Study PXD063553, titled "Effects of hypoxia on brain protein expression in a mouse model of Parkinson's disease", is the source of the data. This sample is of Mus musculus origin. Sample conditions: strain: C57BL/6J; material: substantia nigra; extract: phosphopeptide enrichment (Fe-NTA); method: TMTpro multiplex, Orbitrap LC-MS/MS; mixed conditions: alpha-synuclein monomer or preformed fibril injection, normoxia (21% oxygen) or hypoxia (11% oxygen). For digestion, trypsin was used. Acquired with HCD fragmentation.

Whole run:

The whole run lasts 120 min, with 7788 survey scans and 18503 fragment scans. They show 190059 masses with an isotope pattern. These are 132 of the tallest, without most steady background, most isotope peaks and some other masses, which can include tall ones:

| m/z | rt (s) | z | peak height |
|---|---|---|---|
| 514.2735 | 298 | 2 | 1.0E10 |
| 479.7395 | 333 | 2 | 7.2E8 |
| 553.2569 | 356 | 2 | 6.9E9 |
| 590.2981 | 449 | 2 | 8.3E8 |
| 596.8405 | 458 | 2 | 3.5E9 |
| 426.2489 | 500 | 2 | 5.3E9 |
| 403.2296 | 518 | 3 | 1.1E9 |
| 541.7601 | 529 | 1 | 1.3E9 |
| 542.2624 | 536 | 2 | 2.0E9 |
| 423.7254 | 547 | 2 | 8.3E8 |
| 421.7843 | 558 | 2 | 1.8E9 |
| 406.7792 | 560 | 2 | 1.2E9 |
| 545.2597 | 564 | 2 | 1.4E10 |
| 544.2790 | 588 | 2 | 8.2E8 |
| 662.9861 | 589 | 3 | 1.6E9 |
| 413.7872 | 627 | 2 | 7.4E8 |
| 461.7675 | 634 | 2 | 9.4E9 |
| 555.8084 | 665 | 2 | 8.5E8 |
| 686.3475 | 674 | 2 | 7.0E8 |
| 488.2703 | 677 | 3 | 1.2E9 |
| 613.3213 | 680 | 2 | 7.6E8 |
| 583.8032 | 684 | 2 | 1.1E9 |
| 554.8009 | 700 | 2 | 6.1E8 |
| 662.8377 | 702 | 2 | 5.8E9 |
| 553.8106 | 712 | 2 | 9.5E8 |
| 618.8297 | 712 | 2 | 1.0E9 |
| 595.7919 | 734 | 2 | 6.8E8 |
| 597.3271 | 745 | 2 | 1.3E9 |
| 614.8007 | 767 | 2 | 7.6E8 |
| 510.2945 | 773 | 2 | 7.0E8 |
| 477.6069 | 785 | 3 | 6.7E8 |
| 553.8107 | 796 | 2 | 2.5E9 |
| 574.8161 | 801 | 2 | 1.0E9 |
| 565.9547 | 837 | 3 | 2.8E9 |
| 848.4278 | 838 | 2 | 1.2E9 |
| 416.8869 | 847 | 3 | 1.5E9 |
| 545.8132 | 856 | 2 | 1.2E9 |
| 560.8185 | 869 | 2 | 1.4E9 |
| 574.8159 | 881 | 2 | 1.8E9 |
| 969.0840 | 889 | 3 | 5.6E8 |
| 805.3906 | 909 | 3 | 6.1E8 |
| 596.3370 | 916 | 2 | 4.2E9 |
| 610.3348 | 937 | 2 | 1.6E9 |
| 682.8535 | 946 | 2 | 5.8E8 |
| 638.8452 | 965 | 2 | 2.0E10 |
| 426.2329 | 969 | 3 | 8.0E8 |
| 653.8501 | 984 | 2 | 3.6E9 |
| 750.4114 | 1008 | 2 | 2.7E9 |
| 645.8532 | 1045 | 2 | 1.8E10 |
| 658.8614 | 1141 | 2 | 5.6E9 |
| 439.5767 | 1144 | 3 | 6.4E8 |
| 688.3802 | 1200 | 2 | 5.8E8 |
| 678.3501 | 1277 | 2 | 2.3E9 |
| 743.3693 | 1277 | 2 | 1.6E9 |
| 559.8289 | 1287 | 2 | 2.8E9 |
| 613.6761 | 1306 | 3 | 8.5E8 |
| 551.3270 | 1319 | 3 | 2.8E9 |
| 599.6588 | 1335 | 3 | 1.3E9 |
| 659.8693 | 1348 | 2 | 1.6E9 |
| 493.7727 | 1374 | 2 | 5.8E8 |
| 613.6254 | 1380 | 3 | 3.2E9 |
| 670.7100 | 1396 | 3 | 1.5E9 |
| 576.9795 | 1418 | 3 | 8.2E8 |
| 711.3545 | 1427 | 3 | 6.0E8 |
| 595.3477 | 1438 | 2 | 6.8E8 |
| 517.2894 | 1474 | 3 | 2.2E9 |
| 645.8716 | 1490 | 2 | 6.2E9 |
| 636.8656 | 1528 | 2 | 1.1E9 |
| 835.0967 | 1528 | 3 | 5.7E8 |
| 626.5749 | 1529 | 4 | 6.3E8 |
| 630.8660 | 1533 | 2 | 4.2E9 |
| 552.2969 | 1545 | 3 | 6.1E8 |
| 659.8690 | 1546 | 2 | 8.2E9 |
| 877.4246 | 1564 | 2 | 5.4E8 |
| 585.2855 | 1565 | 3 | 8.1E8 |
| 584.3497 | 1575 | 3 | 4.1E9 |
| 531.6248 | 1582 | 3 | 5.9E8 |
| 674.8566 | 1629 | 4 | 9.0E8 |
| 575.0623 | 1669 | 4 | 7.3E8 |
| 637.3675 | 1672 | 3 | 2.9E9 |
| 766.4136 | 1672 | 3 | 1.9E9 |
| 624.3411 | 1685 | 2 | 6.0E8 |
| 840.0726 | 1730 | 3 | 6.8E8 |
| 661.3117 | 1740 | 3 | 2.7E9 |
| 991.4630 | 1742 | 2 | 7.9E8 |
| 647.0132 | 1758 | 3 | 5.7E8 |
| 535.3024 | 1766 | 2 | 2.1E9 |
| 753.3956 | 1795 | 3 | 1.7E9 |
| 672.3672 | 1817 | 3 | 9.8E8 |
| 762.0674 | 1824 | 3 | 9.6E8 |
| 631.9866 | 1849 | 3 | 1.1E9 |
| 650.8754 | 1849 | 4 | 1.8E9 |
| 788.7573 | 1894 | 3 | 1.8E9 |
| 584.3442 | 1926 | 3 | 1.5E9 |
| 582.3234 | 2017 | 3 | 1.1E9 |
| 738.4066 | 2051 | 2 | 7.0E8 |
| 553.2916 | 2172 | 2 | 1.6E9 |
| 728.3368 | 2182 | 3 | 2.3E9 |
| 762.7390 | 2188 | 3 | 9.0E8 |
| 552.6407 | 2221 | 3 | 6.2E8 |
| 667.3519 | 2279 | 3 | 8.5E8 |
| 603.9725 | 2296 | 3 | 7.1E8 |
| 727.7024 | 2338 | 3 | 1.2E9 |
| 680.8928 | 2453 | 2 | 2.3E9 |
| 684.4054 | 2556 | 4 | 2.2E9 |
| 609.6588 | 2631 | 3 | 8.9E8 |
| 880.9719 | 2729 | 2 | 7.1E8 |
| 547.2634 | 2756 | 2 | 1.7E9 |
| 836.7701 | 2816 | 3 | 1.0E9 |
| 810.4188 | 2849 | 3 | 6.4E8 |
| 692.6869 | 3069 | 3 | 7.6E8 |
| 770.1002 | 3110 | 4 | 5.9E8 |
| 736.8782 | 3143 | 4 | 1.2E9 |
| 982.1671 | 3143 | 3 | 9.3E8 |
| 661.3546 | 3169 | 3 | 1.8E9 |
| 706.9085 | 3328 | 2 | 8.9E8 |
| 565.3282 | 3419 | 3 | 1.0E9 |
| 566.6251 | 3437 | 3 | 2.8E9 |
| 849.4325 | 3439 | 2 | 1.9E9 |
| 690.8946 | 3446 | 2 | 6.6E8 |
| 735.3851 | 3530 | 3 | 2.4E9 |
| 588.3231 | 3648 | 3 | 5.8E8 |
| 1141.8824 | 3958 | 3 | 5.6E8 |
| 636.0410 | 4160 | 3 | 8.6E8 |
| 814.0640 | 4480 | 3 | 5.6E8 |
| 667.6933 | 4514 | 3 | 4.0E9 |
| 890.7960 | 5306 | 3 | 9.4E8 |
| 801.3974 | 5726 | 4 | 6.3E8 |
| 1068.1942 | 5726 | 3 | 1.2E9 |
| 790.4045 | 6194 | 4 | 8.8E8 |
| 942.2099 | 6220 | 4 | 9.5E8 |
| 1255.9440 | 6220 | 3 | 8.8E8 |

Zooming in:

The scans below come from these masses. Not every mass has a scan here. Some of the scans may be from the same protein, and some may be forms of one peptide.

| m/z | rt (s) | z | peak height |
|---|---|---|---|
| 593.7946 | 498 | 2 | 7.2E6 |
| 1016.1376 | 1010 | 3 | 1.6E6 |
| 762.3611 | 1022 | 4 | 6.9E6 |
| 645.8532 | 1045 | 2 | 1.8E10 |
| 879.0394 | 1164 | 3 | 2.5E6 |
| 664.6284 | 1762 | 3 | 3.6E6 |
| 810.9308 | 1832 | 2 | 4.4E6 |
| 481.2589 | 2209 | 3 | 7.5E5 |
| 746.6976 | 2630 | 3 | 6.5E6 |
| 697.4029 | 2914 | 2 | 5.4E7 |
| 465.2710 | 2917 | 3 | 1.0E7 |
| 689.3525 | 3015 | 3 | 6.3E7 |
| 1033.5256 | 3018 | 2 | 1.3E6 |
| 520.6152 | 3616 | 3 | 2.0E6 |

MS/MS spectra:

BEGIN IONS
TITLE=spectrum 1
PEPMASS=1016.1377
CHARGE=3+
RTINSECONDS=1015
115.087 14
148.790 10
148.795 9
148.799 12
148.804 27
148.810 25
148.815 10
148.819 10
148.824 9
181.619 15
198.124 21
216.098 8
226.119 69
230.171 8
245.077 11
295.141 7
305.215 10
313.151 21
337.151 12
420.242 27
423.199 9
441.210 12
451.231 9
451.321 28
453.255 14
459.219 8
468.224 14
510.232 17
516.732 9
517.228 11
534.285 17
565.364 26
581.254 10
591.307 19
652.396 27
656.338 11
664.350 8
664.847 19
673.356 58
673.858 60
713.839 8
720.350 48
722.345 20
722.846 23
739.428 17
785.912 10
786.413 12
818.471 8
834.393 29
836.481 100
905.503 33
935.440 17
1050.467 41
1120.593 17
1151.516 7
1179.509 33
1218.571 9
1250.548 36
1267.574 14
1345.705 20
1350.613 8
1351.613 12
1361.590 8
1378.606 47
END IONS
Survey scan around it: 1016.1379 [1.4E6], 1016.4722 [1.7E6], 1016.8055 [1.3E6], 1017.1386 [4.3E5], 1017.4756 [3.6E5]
Ranking:
1. (+304.21)-DGGGENTDEAQPQPQSQS(+79.97)PSSNK(+304.21) (99%)
From: Serine/threonine-protein phosphatase 2A 56 kDa regulatory subunit (Ppp2r5d, Q7TNL5)
Fragment annotation: 451.321 is y_1, 565.364 is y_2, 652.396 is y_3, 739.428 is y_4, 836.481 is y_5, 1218.571 is y_8, 722.345 is y_10^2+, 420.242 is b_1, 534.285 is b_3, 591.307 is b_4, 720.350 is b_5, 834.393 is b_6, 935.440 is b_7, 1050.467 is b_8, 1179.509 is b_9, 1250.548 is b_10, 1378.606 is b_11, 818.471 is y_5-H2O, 905.503 is y_6-H3PO4, 453.255 is y_6-H3PO4^2+, 1120.593 is y_8-H3PO4, 1345.705 is y_10-H3PO4, 673.356 is y_10-H3PO4^2+, 785.912 is y_12-H3PO4^2+, 1361.590 is b_11-NH3, 1151.516 is a_9, 1350.613 is a_11, 198.124 is QP-CO internal, 216.098 is NT internal, 226.119 is QP internal, 245.077 is DE internal, 295.141 is PQS-H2O internal, 313.151 is PQS internal, 441.210 is QPQS internal, 451.231 is QPQP internal, 305.215 is cleaved tag, 673.858 is y_10-H3PO4^2+ 13C, 722.846 is y_10^2+ 13C, 786.413 is y_12-H3PO4^2+ 13C, 1351.613 is a_11 13C

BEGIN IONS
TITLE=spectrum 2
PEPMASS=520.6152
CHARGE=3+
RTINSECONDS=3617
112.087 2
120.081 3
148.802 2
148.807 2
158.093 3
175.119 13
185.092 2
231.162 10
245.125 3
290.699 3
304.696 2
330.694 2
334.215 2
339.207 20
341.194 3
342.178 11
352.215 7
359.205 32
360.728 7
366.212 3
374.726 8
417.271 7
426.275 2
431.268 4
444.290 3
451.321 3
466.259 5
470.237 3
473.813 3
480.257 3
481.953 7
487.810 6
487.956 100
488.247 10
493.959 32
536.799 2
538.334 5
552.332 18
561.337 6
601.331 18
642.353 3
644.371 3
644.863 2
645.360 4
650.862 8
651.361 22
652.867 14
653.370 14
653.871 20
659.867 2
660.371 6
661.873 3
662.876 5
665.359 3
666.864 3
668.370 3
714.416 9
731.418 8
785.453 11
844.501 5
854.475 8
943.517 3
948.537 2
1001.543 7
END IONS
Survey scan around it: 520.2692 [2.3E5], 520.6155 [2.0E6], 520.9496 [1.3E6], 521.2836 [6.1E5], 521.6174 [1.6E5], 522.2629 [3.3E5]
Ranking:
1. (+304.21)-RFS(+79.97)ALLEPSR (99%)
From: Microtubule-associated serine/threonine-protein kinase 1 (Mast1, Q9R1L5)
Fragment annotation: 175.119 is y_1, 359.205 is y_3, 488.247 is y_4, 601.331 is y_5, 714.416 is y_6, 785.453 is y_7, 231.162 is b_1^2+, 304.696 is b_2^2+, 480.257 is b_5^2+, 536.799 is b_6^2+, 158.093 is y_1-NH3, 245.125 is y_2-NH3, 341.194 is y_3-H2O, 342.178 is y_3-NH3, 470.237 is y_4-H2O, 854.475 is y_8-H3PO4, 1001.543 is y_9-H3PO4, 339.207 is b_3-H3PO4^2+, 374.726 is b_4-H3PO4^2+, 431.268 is b_5-H3PO4^2+, 487.810 is b_6-H3PO4^2+, 552.332 is b_7-H3PO4^2+, 644.371 is b_9-H3PO4^2+, 487.956 is parent-H3PO4^3+, 185.092 is PS internal, 112.087 is imm R-NH3, 120.081 is imm F

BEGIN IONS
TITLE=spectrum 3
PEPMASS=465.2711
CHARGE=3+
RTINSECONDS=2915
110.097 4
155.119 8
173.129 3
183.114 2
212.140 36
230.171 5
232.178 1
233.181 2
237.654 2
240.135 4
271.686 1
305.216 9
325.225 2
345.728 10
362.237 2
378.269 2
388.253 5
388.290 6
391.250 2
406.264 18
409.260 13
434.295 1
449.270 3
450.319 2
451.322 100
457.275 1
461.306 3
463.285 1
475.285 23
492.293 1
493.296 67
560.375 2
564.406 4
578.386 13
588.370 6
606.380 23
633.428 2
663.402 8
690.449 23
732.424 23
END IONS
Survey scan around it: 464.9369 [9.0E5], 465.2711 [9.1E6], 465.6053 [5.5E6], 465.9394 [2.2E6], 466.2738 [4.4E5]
Ranking:
1. (+304.21)-TSLGS(+79.97)LK(+304.21) (99%)
From: Phospholipid phosphatase-related protein type 3 (Plppr3, Q7TPB0)
Fragment annotation: 451.322 is y_1, 564.406 is y_2, 406.264 is b_1, 493.296 is b_2, 606.380 is b_3, 663.402 is b_4, 434.295 is y_1-NH3, 633.428 is y_3-H3PO4, 690.449 is y_4-H3PO4, 345.728 is y_4-H3PO4^2+, 475.285 is b_2-H2O, 588.370 is b_3-H2O, 732.424 is b_5-H3PO4, 378.269 is a_1, 578.386 is a_3, 305.216 is cleaved tag

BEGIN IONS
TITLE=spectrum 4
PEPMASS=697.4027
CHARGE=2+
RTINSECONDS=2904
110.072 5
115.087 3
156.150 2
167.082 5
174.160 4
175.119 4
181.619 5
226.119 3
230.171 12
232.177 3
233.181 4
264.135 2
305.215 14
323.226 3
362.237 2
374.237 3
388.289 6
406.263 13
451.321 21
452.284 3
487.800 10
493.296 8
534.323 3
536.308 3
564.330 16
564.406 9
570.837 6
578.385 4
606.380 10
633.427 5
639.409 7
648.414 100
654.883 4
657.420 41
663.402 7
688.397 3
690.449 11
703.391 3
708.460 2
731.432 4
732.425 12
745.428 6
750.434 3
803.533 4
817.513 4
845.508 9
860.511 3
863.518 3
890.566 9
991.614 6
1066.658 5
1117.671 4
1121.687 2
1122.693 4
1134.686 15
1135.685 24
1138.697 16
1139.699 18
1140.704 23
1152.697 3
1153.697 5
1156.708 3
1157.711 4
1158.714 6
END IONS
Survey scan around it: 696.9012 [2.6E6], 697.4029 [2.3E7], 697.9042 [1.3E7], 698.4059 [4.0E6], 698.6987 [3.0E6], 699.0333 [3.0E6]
Same neutral mass as scan 3, in a different charge state and at about the same time. Recurring here: that scan's b_1, b_2, b_3, b_4, y_1 and y_2.
Ranking:
1. (+304.21)-TSLGS(+79.97)LK(+304.21) (99%)
From: Phospholipid phosphatase-related protein type 3 (Plppr3, Q7TPB0)
Fragment annotation: 451.321 is y_1, 564.406 is y_2, 406.263 is b_1, 493.296 is b_2, 606.380 is b_3, 663.402 is b_4, 633.427 is y_3-H3PO4, 690.449 is y_4-H3PO4, 803.533 is y_5-H3PO4, 890.566 is y_6-H3PO4, 732.425 is b_5-H3PO4, 845.508 is b_6-H3PO4, 578.385 is a_3, 648.414 is parent-H3PO4^2+, 688.397 is parent-H2O^2+, 305.215 is cleaved tag

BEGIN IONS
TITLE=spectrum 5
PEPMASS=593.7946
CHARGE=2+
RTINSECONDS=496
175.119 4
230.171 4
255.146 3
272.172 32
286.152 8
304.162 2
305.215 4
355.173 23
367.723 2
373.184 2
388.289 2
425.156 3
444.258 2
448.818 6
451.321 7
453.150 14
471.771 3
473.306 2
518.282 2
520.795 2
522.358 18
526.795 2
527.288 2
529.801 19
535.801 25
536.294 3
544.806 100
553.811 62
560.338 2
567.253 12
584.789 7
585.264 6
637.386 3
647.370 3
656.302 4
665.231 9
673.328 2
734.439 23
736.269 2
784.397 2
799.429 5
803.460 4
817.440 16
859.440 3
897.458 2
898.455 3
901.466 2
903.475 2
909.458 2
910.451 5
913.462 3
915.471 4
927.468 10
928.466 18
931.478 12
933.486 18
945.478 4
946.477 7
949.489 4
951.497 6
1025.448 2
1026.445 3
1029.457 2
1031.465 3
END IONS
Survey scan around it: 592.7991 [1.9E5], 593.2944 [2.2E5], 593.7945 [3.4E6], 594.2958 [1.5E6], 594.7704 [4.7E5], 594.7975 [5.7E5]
Ranking:
1. (+42.01)-SRS(+79.97)PDAK(+304.21) (98%)
From: CCR4-NOT transcription complex subunit 4 (Cnot4, Q8BT14)
Fragment annotation: 451.321 is y_1, 522.358 is y_2, 637.386 is y_3, 734.439 is y_4, 367.723 is y_4^2+, 286.152 is b_2, 453.150 is b_3, 665.231 is b_5, 736.269 is b_6, 803.460 is y_5-H3PO4, 355.173 is b_3-H3PO4, 567.253 is b_5-H3PO4, 425.156 is a_3, 544.806 is parent-H3PO4^2+, 584.789 is parent-H2O^2+, 305.215 is cleaved tag

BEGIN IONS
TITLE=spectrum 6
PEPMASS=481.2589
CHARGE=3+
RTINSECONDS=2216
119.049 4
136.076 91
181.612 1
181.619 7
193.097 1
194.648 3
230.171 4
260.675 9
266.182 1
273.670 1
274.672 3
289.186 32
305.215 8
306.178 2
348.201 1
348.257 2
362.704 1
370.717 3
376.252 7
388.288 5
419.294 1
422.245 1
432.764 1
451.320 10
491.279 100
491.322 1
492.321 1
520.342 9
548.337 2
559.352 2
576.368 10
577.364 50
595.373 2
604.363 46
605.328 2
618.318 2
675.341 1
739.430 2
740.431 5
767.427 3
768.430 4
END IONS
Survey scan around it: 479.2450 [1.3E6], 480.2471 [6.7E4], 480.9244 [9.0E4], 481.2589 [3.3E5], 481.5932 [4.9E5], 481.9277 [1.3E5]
Ranking:
1. (+304.21)-GELYGS(+79.97)K(+304.21) (99%)
From: Fibroblast growth factor 16 (Fgf16, Q9ESL8)
Fragment annotation: 451.320 is y_1, 618.318 is y_2, 675.341 is y_3, 491.279 is b_2, 604.363 is b_3, 767.427 is b_4, 520.342 is y_2-H3PO4, 260.675 is y_2-H3PO4^2+, 577.364 is y_3-H3PO4, 289.186 is y_3-H3PO4^2+, 740.431 is y_4-H3PO4, 370.717 is y_4-H3PO4^2+, 576.368 is a_3, 739.430 is a_4, 136.076 is imm Y, 305.215 is cleaved tag

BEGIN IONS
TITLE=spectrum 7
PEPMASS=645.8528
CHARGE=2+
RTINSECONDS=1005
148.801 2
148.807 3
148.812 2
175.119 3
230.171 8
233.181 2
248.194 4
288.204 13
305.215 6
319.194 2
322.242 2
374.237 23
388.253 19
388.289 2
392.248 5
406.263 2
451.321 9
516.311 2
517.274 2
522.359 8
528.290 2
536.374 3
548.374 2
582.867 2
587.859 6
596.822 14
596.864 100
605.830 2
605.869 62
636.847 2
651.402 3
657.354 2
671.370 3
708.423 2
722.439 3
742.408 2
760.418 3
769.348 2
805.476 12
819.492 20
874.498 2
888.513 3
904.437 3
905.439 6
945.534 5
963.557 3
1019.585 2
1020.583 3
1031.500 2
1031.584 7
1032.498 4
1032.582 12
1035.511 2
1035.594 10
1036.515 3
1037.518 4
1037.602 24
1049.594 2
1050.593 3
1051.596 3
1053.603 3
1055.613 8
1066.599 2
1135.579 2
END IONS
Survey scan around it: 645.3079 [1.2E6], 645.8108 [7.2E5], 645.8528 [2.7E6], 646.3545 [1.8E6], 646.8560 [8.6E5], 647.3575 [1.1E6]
Ranking: not identified

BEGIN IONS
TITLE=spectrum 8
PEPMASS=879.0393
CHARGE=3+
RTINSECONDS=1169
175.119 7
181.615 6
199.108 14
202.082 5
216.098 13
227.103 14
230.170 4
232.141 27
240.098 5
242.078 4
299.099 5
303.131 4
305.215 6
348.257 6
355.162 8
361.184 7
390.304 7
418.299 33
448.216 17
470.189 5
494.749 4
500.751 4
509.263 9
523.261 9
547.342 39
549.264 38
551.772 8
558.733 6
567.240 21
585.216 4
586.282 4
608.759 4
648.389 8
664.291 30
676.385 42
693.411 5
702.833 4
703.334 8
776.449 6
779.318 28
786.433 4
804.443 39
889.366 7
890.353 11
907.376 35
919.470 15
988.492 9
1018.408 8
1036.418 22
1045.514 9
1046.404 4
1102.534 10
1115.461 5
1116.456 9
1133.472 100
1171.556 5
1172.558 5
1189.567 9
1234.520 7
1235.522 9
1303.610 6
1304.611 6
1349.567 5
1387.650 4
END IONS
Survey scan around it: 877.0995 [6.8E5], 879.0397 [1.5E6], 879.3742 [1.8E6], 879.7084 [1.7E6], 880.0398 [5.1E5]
Ranking:
1. (+304.21)-LEEQDS(+79.97)GGSNTPEQDDTSEGR (99%)
From: Microtubule-associated serine/threonine-protein kinase 1 (Mast1, Q9R1L5)
Fragment annotation: 175.119 is y_1, 232.141 is y_2, 361.184 is y_3, 448.216 is y_4, 549.264 is y_5, 664.291 is y_6, 779.318 is y_7, 907.376 is y_8, 1036.418 is y_9, 1133.472 is y_10, 567.240 is y_10^2+, 1234.520 is y_11, 418.299 is b_1, 547.342 is b_2, 676.385 is b_3, 804.443 is b_4, 919.470 is b_5, 216.098 is y_4-NH3^2+, 889.366 is y_8-H2O, 890.353 is y_8-NH3, 1018.408 is y_9-H2O, 1115.461 is y_10-H2O, 1116.456 is y_10-NH3, 608.759 is y_11-H2O^2+, 786.433 is b_4-H2O, 988.492 is b_6-H3PO4, 1045.514 is b_7-H3PO4, 1102.534 is b_8-H3PO4, 1189.567 is b_9-H3PO4, 1303.610 is b_10-H3PO4, 390.304 is a_1, 648.389 is a_3, 776.449 is a_4, 199.108 is TP internal, 202.082 is SN internal, 227.103 is PE internal, 303.131 is SNT internal, 355.162 is PEQ internal, 470.189 is PEQD internal, 585.216 is PEQDD internal, 305.215 is cleaved tag, 1235.522 is y_11 13C, 1304.611 is b_10-H3PO4 13C

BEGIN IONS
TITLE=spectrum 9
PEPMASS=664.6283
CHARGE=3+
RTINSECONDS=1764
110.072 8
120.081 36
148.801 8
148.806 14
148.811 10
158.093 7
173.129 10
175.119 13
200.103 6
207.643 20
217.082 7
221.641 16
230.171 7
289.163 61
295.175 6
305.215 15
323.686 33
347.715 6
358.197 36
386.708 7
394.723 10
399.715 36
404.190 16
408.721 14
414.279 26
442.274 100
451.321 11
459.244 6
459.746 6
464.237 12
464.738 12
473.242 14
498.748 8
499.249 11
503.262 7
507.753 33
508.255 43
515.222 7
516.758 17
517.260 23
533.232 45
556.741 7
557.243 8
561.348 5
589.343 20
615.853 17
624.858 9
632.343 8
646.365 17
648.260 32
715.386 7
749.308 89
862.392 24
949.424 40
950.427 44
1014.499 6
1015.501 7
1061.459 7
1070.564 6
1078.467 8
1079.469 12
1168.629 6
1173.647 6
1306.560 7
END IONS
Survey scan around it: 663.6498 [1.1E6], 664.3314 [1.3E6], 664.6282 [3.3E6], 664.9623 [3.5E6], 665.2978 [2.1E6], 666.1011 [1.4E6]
Ranking:
1. (+304.21)-HFGS(+79.97)TESITDEDGGR (95%)
From: Microtubule-associated serine/threonine-protein kinase 1 (Mast1, Q9R1L5)
Fragment annotation: 175.119 is y_1, 289.163 is y_3, 404.190 is y_4, 533.232 is y_5, 648.260 is y_6, 749.308 is y_7, 862.392 is y_8, 949.424 is y_9, 1078.467 is y_10, 442.274 is b_1, 221.641 is b_1^2+, 589.343 is b_2, 295.175 is b_2^2+, 646.365 is b_3, 323.686 is b_3^2+, 158.093 is y_1-NH3, 515.222 is y_5-H2O, 715.386 is b_4-H3PO4, 358.197 is b_4-H3PO4^2+, 408.721 is b_5-H3PO4^2+, 473.242 is b_6-H3PO4^2+, 516.758 is b_7-H3PO4^2+, 556.741 is b_7-H2O^2+, 414.279 is a_1, 561.348 is a_2, 217.082 is ES internal, 110.072 is imm H, 120.081 is imm F, 305.215 is cleaved tag, 557.243 is b_7-H2O^2+ 13C, 950.427 is y_9 13C

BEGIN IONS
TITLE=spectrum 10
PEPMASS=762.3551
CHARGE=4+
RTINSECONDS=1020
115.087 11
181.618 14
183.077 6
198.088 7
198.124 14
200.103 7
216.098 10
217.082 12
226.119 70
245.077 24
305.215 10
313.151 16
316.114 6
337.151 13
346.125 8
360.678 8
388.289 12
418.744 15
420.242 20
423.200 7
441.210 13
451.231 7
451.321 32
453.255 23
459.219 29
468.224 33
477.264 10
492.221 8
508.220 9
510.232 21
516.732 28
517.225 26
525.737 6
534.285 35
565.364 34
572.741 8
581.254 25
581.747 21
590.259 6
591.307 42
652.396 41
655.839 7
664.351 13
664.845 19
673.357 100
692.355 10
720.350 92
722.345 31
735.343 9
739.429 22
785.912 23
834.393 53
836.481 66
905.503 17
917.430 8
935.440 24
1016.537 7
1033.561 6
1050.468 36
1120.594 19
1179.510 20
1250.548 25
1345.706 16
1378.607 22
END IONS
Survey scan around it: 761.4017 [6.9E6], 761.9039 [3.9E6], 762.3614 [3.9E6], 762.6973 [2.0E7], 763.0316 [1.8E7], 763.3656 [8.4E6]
The same neutral mass as scan 1, at another charge and at about the same time. Recurring here: scan 1's b_10, b_11, y_1, y_2, y_3, y_4, y_5 and y_10^2+.
Ranking:
1. (+304.21)-DGGGENTDEAQPQPQSQS(+79.97)PSSNK(+304.21) (99%)
From: Serine/threonine-protein phosphatase 2A 56 kDa regulatory subunit (Ppp2r5d, Q7TNL5)
Fragment annotation: 451.321 is y_1, 565.364 is y_2, 652.396 is y_3, 739.429 is y_4, 836.481 is y_5, 418.744 is y_5^2+, 722.345 is y_10^2+, 420.242 is b_1, 477.264 is b_2, 534.285 is b_3, 591.307 is b_4, 720.350 is b_5, 834.393 is b_6, 935.440 is b_7, 1050.468 is b_8, 1179.510 is b_9, 1250.548 is b_10, 1378.607 is b_11, 905.503 is y_6-H3PO4, 453.255 is y_6-H3PO4^2+, 1033.561 is y_7-H3PO4, 1120.594 is y_8-H3PO4, 1345.706 is y_10-H3PO4, 673.357 is y_10-H3PO4^2+, 785.912 is y_12-H3PO4^2+, 917.430 is b_7-H2O, 692.355 is a_5, 198.088 is NT-H2O internal, 198.124 is QP-CO internal, 200.103 is AQ internal, 216.098 is NT internal, 217.082 is TD internal, 226.119 is QP internal, 245.077 is DE internal, 313.151 is PQS internal, 316.114 is DEA internal, 346.125 is TDE internal, 441.210 is QPQS internal, 451.231 is QPQP internal, 305.215 is cleaved tag

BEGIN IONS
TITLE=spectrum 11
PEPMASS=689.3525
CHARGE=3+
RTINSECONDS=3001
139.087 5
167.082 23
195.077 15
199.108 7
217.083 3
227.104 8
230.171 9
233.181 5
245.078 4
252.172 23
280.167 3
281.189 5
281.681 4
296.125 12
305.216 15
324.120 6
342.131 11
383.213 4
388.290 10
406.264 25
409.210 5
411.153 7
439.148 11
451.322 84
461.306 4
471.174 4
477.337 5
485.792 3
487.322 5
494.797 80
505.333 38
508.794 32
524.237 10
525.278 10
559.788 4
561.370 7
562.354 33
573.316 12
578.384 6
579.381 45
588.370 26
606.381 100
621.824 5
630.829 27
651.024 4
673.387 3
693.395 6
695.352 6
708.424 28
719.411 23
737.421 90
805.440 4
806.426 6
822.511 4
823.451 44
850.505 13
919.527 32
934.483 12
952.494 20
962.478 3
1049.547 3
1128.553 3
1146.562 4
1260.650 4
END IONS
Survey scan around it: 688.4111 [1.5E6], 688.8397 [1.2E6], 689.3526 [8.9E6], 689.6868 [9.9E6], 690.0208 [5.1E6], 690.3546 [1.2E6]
Ranking:
1. (+304.21)-TVTMIS(+79.97)PEDEQK(+304.21) (99%)
From: Uncharacterized protein KIAA0513 (Kiaa0513, Q8R0A7)
Fragment annotation: 451.322 is y_1, 579.381 is y_2, 708.424 is y_3, 823.451 is y_4, 952.494 is y_5, 1049.547 is y_6, 525.278 is y_6^2+, 406.264 is b_1, 505.333 is b_2, 606.381 is b_3, 737.421 is b_4, 850.505 is b_5, 561.370 is y_2-H2O, 562.354 is y_2-NH3, 281.681 is y_2-NH3^2+, 805.440 is y_4-H2O, 806.426 is y_4-NH3, 934.483 is y_5-H2O, 559.788 is y_7-H3PO4^2+, 487.322 is b_2-H2O, 588.370 is b_3-H2O, 719.411 is b_4-H2O, 919.527 is b_6-H3PO4, 1260.650 is b_9-H3PO4, 477.337 is a_2, 578.384 is a_3, 822.511 is a_5, 199.108 is PE-CO internal, 217.083 is ED-CO internal, 227.104 is PE internal, 245.078 is ED internal, 324.120 is PED-H2O internal, 342.131 is PED internal, 471.174 is PEDE internal, 305.216 is cleaved tag

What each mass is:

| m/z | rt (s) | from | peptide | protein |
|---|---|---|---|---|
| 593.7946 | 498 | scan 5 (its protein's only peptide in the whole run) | (+42.01)-SRS(+79.97)PDAK(+304.21) | Cnot4 (rests on one peptide) |
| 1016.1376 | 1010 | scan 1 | (+304.21)-DGGGENTDEAQPQPQSQS(+79.97)PSSNK(+304.21) | Ppp2r5d |
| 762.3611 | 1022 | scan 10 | (+304.21)-DGGGENTDEAQPQPQSQS(+79.97)PSSNK(+304.21) | Ppp2r5d |
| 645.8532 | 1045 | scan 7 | not assigned | - |
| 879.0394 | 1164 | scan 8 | (+304.21)-LEEQDS(+79.97)GGSNTPEQDDTSEGR | Mast1 |
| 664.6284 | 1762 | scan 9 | (+304.21)-HFGS(+79.97)TESITDEDGGR | Mast1 |
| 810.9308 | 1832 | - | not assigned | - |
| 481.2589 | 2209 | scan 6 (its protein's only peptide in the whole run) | (+304.21)-GELYGS(+79.97)K(+304.21) | Fgf16 (rests on one peptide) |
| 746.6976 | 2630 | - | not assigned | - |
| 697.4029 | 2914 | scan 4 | (+304.21)-TSLGS(+79.97)LK(+304.21) | Plppr3 |
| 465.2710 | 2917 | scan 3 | (+304.21)-TSLGS(+79.97)LK(+304.21) | Plppr3 |
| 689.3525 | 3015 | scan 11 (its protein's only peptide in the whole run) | (+304.21)-TVTMIS(+79.97)PEDEQK(+304.21) | Kiaa0513 (rests on one peptide) |
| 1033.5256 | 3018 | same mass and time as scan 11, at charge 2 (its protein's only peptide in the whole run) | (+304.21)-TVTMIS(+79.97)PEDEQK(+304.21) | Kiaa0513 (rests on one peptide) |
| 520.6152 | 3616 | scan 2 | (+304.21)-RFS(+79.97)ALLEPSR | Mast1 |

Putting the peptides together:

- Scans 2, 8 and 9: 3 peptides of Microtubule-associated serine/threonine-protein kinase 1 (Mast1, Q9R1L5). These scans cover residues 136-150, 341-361 and 799-808 of its 1570 residues.